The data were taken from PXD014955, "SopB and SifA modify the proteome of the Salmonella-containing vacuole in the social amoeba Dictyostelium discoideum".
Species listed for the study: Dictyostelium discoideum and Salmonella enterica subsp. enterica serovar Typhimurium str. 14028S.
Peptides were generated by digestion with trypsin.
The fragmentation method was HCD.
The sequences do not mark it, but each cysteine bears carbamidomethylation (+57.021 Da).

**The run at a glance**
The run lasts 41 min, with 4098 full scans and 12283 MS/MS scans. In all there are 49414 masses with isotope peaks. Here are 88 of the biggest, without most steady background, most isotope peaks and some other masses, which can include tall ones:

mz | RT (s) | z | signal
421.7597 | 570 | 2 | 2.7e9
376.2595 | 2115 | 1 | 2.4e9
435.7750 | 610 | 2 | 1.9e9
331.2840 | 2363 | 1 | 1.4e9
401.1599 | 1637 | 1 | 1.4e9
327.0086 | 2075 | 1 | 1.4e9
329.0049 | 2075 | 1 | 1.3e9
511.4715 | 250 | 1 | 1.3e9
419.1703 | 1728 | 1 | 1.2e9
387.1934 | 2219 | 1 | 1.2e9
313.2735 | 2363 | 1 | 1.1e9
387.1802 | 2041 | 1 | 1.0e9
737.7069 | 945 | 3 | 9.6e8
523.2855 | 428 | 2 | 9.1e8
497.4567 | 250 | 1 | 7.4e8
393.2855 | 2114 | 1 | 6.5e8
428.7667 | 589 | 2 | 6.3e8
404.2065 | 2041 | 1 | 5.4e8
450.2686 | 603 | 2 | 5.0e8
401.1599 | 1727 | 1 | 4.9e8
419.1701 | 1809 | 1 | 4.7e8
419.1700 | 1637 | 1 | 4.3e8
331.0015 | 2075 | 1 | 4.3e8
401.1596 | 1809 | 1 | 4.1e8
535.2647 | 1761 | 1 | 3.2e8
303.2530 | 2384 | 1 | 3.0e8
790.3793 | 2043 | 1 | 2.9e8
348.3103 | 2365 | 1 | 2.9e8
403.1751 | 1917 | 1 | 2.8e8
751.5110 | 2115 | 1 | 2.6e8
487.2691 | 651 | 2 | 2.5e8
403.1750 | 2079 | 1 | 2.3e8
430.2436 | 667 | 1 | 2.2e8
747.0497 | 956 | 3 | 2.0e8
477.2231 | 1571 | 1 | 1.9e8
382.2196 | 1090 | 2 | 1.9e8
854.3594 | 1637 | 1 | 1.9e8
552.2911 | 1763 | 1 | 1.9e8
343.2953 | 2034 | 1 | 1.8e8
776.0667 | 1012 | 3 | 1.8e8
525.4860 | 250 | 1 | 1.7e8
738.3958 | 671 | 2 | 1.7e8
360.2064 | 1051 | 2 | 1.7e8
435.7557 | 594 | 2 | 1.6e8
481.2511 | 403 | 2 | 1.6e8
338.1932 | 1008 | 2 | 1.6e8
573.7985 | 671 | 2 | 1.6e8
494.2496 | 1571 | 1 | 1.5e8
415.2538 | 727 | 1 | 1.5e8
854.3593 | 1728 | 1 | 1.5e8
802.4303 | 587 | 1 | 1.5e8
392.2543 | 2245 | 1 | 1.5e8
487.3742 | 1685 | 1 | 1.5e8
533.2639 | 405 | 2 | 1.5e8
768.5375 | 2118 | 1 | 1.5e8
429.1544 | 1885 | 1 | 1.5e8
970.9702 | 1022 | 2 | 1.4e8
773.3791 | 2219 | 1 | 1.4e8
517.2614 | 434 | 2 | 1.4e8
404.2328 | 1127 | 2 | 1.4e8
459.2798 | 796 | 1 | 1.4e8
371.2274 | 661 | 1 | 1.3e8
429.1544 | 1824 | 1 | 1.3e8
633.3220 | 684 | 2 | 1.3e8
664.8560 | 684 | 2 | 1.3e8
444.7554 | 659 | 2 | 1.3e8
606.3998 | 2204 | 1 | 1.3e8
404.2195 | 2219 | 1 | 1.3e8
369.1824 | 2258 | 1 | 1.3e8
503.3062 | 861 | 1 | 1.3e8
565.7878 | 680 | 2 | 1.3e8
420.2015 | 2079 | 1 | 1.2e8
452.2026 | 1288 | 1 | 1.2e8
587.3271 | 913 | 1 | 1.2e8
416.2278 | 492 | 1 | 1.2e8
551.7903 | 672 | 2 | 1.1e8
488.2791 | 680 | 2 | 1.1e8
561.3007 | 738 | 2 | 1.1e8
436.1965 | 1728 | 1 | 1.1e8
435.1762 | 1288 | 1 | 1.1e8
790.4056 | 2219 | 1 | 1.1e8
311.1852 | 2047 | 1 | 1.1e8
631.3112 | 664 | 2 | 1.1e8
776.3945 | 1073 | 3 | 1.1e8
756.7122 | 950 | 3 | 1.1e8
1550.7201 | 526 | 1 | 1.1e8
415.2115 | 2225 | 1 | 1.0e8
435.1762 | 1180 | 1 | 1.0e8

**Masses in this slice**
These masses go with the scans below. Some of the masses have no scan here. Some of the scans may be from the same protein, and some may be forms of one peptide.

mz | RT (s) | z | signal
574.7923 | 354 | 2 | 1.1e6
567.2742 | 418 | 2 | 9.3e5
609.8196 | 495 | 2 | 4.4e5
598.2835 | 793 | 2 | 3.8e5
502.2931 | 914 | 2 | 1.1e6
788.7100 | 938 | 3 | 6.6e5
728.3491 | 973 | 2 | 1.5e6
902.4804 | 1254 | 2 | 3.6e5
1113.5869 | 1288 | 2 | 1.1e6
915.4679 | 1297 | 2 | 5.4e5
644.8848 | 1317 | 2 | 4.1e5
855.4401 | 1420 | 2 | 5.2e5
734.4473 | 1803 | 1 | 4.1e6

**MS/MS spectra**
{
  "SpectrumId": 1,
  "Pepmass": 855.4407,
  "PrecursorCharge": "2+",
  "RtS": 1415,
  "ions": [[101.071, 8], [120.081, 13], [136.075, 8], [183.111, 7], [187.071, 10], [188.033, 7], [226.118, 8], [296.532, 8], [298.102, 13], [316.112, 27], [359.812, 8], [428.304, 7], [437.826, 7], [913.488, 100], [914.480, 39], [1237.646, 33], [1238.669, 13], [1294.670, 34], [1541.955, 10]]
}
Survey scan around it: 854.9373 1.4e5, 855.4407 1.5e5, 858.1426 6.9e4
ID: EGEVGPQVPFFSLFR via the M+1 peak, medium, 80%; or none of these, very low, 20%
Annotation: 913.488 -> y7 | 1294.670 -> y11 | 316.112 -> b3 | 120.081 -> immonium F | 298.102 -> b3-H2O | 187.071 -> b2 | 226.118 -> internal-PQ | 101.071 -> immonium Q

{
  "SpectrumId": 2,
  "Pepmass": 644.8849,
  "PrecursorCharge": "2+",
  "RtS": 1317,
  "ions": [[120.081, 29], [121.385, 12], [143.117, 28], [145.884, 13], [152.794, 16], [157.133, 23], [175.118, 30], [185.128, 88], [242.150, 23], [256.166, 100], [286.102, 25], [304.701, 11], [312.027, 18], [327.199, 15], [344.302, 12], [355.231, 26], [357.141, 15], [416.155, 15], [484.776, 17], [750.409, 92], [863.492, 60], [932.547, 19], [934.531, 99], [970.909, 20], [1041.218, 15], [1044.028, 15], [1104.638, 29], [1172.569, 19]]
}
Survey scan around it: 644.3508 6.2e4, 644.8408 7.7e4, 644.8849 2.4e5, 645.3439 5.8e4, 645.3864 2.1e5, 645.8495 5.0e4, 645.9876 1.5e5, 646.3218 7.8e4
ID: LAAVAIFSLIDR, high, 99%
Annotation: 256.166 -> b3 | 934.531 -> y8 | 750.409 -> y6 | 185.128 -> b2 | 863.492 -> y7 | 175.118 -> y1 | 120.081 -> immonium F | 1104.638 -> y10 | 355.231 -> b4 | 157.133 -> a2 | 242.150 -> internal-AAV

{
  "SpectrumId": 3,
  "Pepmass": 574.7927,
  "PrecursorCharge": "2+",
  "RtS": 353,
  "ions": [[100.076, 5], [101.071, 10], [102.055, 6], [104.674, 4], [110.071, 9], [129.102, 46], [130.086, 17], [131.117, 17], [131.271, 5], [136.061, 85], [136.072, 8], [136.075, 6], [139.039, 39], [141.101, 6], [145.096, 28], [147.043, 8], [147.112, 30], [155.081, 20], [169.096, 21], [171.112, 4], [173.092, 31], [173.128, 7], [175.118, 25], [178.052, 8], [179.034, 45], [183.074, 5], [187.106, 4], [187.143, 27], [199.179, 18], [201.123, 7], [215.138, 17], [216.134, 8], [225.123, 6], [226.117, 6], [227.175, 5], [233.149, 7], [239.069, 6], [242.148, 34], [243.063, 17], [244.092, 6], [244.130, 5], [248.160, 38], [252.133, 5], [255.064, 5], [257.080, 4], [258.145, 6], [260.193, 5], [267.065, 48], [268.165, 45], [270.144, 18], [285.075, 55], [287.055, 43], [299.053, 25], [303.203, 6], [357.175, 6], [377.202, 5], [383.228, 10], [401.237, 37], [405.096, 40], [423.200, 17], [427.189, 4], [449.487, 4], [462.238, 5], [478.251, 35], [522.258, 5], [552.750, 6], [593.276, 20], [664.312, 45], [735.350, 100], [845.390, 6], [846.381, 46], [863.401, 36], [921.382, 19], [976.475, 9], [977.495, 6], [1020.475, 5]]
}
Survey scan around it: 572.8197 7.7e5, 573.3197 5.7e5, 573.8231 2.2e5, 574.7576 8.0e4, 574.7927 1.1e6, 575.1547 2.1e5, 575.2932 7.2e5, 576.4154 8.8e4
ID: ATLQAADTETK, high, 99%
Annotation: 735.350 -> y7 | 846.381 -> y8-NH3 | 129.102 -> y1-H2O | 664.312 -> y6 | 268.165 -> b3-H2O | 248.160 -> y2 | 863.401 -> y8 | 478.251 -> y4 | 173.092 -> b2 | 147.112 -> y1 | 145.096 -> a2 | 593.276 -> y5 | 155.081 -> b2-H2O | 423.200 -> y8-H2O(2+) | 130.086 -> y1-NH3 | 101.071 -> immonium Q | 102.055 -> immonium E | 845.390 -> y8-H2O | 377.202 -> y3

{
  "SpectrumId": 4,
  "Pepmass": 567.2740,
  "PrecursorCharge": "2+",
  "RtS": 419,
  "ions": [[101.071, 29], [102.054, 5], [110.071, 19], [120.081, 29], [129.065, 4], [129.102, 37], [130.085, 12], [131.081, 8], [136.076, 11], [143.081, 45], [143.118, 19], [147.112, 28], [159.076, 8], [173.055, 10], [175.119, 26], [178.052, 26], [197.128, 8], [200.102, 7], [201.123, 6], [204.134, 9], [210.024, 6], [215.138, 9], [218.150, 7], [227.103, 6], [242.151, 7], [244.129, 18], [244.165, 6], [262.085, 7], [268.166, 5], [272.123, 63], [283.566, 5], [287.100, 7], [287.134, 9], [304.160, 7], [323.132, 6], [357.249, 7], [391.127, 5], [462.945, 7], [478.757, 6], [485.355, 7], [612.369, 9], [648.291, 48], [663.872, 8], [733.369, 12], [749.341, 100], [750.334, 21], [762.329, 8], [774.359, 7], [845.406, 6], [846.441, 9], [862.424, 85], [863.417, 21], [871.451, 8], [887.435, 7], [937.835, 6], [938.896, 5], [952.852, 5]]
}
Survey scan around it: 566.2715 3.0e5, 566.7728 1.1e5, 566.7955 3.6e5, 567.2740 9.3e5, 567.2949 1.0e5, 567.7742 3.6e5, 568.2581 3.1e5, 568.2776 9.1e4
ID: DGVLTSQEER, high, 99%
Annotation: 749.341 -> y6 | 862.424 -> y7 | 272.123 -> b3 | 648.291 -> y5 | 101.071 -> immonium Q | 175.119 -> y1 | 244.129 -> a3 | 173.055 -> b2 | 287.134 -> y2-NH3 | 215.138 -> internal-LT | 197.128 -> internal-LT-H2O | 304.160 -> y2 | 102.054 -> immonium E

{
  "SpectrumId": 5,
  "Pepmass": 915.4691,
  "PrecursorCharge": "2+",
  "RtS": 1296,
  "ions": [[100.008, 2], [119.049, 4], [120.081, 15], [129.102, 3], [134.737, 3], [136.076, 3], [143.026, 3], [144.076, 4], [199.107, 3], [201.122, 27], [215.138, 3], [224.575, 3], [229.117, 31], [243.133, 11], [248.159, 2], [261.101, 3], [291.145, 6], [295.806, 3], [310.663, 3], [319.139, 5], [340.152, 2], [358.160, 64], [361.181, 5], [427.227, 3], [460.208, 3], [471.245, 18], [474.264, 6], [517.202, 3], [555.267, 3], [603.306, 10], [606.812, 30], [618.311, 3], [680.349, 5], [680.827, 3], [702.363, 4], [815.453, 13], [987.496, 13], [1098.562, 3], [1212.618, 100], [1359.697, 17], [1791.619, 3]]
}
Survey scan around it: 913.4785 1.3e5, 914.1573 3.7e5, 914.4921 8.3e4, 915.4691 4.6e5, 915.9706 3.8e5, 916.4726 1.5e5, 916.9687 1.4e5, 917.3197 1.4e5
ID: DIELFPQGDLVEIGER, high, 99%
Annotation: 1212.618 -> y11 | 358.160 -> b3 | 229.117 -> b2 | 606.812 -> y11(2+) | 201.122 -> a2 | 471.245 -> b4 | 1359.697 -> y12 | 120.081 -> immonium F | 815.453 -> y7 | 987.496 -> y9 | 243.133 -> internal-IE | 603.306 -> y5 | 474.264 -> y4 | 680.349 -> y12(2+) | 361.181 -> y3 | 215.138 -> internal-IE-CO | 618.311 -> b5 | 340.152 -> b3-H2O

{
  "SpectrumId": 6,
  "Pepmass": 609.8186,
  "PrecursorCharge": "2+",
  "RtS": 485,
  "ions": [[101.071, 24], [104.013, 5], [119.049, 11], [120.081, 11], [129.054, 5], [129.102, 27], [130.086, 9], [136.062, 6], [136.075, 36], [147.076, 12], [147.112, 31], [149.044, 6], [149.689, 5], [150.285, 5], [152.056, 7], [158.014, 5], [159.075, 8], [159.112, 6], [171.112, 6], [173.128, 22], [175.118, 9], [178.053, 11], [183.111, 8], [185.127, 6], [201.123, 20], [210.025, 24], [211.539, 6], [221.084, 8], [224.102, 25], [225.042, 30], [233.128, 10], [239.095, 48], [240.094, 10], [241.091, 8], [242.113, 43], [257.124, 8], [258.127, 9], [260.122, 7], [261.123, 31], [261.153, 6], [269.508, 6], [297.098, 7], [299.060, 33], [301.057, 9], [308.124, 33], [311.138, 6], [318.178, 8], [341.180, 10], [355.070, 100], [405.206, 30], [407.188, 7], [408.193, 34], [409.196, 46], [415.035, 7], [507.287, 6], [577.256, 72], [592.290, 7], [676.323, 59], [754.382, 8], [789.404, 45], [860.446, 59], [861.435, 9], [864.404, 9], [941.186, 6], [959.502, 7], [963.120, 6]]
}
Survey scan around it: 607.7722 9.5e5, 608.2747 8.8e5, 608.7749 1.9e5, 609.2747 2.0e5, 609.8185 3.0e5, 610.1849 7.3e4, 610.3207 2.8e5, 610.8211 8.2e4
ID: GTTVALVGDSGGGK, high, 99%
Annotation: 577.256 -> y7 | 860.446 -> y10 | 676.323 -> y8 | 789.404 -> y9 | 242.113 -> b3-H2O | 147.112 -> y1 | 405.206 -> y5 | 129.102 -> y1-H2O | 341.180 -> b4-H2O | 130.086 -> y1-NH3 | 318.178 -> y4 | 159.075 -> b2 | 260.122 -> b3 | 959.502 -> y11 | 261.153 -> y3

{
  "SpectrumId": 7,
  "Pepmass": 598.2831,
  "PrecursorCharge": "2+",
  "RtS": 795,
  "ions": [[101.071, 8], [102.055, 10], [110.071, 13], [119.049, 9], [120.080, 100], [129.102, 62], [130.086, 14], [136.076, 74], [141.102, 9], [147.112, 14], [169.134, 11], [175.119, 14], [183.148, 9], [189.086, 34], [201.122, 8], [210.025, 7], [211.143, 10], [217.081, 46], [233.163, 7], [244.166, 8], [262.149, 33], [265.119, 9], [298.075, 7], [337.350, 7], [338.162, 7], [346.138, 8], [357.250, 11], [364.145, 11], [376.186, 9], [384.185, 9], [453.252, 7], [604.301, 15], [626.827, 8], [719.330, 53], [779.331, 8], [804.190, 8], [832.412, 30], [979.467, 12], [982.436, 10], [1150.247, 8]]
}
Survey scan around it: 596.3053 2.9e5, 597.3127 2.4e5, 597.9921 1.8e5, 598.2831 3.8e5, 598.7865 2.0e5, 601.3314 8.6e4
ID: SEFLDLNDSR, high, 99%
Annotation: 120.080 -> immonium F | 719.330 -> y6 | 217.081 -> b2 | 189.086 -> a2 | 262.149 -> y2 | 832.412 -> y7 | 604.301 -> y5 | 175.119 -> y1 | 979.467 -> y8 | 364.145 -> b3 | 102.055 -> immonium E | 376.186 -> internal-FLD | 346.138 -> b3-H2O

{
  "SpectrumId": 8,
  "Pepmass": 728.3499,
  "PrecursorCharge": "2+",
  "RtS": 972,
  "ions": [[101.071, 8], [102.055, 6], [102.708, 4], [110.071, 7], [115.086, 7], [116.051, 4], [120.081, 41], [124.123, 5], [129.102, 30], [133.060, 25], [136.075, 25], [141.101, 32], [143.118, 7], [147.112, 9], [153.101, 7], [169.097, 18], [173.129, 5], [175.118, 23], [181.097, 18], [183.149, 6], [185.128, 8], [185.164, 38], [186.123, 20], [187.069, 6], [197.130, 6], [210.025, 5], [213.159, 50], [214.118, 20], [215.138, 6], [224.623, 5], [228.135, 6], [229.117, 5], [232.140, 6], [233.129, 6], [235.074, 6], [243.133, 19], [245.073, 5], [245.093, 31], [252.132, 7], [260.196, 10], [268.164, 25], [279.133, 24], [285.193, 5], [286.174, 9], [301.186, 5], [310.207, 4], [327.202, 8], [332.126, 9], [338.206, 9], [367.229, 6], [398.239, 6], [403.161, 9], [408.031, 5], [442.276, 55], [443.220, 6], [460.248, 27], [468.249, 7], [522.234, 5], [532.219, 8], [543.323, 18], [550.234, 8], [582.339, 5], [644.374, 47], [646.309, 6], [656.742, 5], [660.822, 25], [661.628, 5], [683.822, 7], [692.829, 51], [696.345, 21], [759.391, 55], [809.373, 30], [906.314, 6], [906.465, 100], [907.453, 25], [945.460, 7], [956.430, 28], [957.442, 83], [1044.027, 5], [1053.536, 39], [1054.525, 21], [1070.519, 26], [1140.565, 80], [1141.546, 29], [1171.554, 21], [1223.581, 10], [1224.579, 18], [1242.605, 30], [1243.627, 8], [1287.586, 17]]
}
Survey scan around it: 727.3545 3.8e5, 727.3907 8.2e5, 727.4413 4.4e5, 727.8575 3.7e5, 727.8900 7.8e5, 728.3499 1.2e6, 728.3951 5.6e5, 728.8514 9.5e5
ID: APM(ox)SFFDTTPLGR, high, 99%
Annotation: 906.465 -> y8 | 1140.565 -> y10 | 442.276 -> y4 | 759.391 -> y7 | 692.829 -> y12(2+) | 644.374 -> y6 | 120.081 -> immonium F | 1053.536 -> y9 | 141.101 -> a2 | 268.164 -> internal-PLG | 175.118 -> y1 | 696.345 -> precursor-CH4SO(2+) | 169.097 -> b2 | 543.323 -> y5 | 1287.586 -> y11 | 403.161 -> b4 | 332.126 -> internal-PM(ox)S | 550.234 -> b5 | 532.219 -> b5-H2O | 252.132 -> b3-CH4SO | 683.822 -> y12-H2O(2+) | 232.140 -> y2 | 522.234 -> a5

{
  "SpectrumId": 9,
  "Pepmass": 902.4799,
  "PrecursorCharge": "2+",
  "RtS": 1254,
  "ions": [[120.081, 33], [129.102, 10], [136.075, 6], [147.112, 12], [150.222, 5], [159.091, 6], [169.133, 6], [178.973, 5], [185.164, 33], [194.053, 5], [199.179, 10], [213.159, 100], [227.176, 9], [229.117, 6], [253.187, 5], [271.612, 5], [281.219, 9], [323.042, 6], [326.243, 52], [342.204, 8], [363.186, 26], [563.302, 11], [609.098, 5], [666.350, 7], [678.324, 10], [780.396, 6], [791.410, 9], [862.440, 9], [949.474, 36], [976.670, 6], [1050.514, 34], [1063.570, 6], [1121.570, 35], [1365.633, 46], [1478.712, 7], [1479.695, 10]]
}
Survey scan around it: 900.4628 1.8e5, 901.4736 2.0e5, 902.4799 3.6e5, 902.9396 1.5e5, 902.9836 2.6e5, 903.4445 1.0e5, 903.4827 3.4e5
ID: VLLLDEATSALDTVSEK, high, 99%
Annotation: 213.159 -> b2 | 326.243 -> b3 | 1365.633 -> y13 | 949.474 -> y9 | 1121.570 -> y11 | 1050.514 -> y10 | 185.164 -> a2 | 363.186 -> y3 | 147.112 -> y1 | 563.302 -> y5 | 678.324 -> y6 | 129.102 -> y1-H2O | 199.179 -> internal-LL-CO | 791.410 -> y7 | 862.440 -> y8 | 227.176 -> internal-LL | 1478.712 -> y14 | 229.117 -> internal-LD

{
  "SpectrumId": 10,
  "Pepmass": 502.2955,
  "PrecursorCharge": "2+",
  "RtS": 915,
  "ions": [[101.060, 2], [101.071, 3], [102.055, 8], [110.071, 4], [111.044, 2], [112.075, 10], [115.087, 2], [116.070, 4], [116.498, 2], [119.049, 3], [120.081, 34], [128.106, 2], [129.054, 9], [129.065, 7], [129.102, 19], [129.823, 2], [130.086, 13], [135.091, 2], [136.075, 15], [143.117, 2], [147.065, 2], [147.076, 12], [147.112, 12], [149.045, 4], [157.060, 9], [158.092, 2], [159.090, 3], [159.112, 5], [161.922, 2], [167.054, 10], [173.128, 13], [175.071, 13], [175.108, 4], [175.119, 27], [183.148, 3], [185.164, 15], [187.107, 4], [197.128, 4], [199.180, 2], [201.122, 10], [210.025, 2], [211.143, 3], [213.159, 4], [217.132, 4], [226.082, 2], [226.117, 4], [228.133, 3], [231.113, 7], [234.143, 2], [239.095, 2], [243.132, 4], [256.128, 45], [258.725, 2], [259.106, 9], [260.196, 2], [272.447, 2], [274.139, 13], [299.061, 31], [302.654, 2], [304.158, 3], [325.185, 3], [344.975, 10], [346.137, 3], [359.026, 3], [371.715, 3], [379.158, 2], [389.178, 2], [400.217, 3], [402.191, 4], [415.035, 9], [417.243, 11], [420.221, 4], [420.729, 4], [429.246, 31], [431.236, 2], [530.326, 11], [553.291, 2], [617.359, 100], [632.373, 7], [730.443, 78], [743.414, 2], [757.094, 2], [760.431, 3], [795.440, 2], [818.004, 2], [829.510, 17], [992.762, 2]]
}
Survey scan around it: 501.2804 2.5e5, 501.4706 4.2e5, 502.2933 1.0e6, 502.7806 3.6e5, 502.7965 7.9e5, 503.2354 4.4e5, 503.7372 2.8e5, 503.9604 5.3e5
ID: SSVISLLER, fairly high, 90%
Annotation: 617.359 -> y5 | 730.443 -> y6 | 256.128 -> b3-H2O | 175.119 -> y1 | 829.510 -> y7 | 185.164 -> internal-VI-CO | 274.139 -> b3 | 175.071 -> b2 | 173.128 -> internal-IS-CO | 147.076 -> a2 | 530.326 -> y4 | 417.243 -> y3 | 201.122 -> internal-IS | 157.060 -> b2-H2O | 102.055 -> immonium E | 159.112 -> internal-SV-CO | 187.107 -> internal-SV | 243.132 -> internal-LE | 213.159 -> internal-VI | 304.158 -> y2 | 400.217 -> y3-NH3 | 158.092 -> y1-NH3

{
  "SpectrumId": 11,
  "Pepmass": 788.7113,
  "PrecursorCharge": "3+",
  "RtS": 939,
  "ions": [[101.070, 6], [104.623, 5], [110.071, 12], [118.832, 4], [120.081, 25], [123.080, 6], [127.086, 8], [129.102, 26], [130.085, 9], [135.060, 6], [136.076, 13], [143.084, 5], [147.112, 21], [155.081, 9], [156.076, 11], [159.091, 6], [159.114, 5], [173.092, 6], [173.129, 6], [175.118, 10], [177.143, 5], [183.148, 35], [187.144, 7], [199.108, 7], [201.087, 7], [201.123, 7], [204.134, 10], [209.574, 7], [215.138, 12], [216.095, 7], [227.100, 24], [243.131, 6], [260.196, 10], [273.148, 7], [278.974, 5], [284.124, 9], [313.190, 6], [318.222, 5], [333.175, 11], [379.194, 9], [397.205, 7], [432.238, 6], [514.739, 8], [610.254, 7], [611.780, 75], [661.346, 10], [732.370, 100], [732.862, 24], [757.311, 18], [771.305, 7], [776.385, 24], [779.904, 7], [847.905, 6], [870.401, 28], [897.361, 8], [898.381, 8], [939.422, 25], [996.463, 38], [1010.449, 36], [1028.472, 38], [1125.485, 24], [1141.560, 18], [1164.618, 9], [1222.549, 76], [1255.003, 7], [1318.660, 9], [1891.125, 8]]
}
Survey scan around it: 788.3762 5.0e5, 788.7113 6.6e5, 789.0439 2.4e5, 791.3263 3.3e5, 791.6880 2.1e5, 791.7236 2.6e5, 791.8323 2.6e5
ID: TANAHDFISALPEGYDTQVGEK via the M+1 peak, high, 99%
Annotation: 1222.549 -> y11 | 611.780 -> y11(2+) | 1028.472 -> b10 | 996.463 -> y9 | 1010.449 -> b10-H2O | 870.401 -> b8 | 129.102 -> y1-H2O | 120.081 -> immonium F | 939.422 -> b9-H2O | 776.385 -> y7 | 1125.485 -> y10 | 227.100 -> internal-PE | 147.112 -> y1 | 757.311 -> b7 | 1141.560 -> b11 | 136.076 -> immonium Y | 110.071 -> immonium H | 333.175 -> y3 | 661.346 -> y6 | 284.124 -> internal-PEG | 155.081 -> b2-H2O | 130.085 -> y1-NH3 | 514.739 -> b10(2+) | 397.205 -> internal-LPEG | 199.108 -> internal-PE-CO | 201.123 -> internal-IS | 610.254 -> b6 | 173.092 -> b2 | 432.238 -> y4 | 101.070 -> immonium Q | 173.129 -> internal-IS-CO

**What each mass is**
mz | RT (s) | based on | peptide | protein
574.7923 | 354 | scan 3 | ATLQAADTETK | abcC3
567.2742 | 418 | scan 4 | DGVLTSQEER | abcC3
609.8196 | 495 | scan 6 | GTTVALVGDSGGGK | abcB2
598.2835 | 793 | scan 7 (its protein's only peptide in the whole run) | SEFLDLNDSR | lvsE (rests on one peptide)
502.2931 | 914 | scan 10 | SSVISLLER | abcB2
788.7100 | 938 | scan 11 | TANAHDFISALPEGYDTQVGEK via the M+1 peak | abcB2
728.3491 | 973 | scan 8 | APM(ox)SFFDTTPLGR | abcC3
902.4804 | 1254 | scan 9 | VLLLDEATSALDTVSEK | abcB2
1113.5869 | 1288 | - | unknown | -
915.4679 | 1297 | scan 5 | DIELFPQGDLVEIGER | abcC3
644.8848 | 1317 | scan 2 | LAAVAIFSLIDR | abcB2
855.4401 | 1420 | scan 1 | EGEVGPQVPFFSLFR via the M+1 peak (uncertain) | abcB2, if the peptide is right
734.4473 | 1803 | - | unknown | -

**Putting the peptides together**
- Scans 2, 6, 9, 10 and 11: 5 peptides of ABC transporter B family member 2 (abcB2, Q54BT3). These scans cover residues 502-515, 588-609, 1127-1138, 1201-1209 and 1318-1334 of its 1397 residues. Scan 1 may belong here too.
- Scans 3, 4, 5 and 8: 4 peptides of ABC transporter C family member 3 (abcC3, Q54JR2). These scans cover residues 545-560, 704-713, 828-840 and 1016-1026 of its 1412 residues.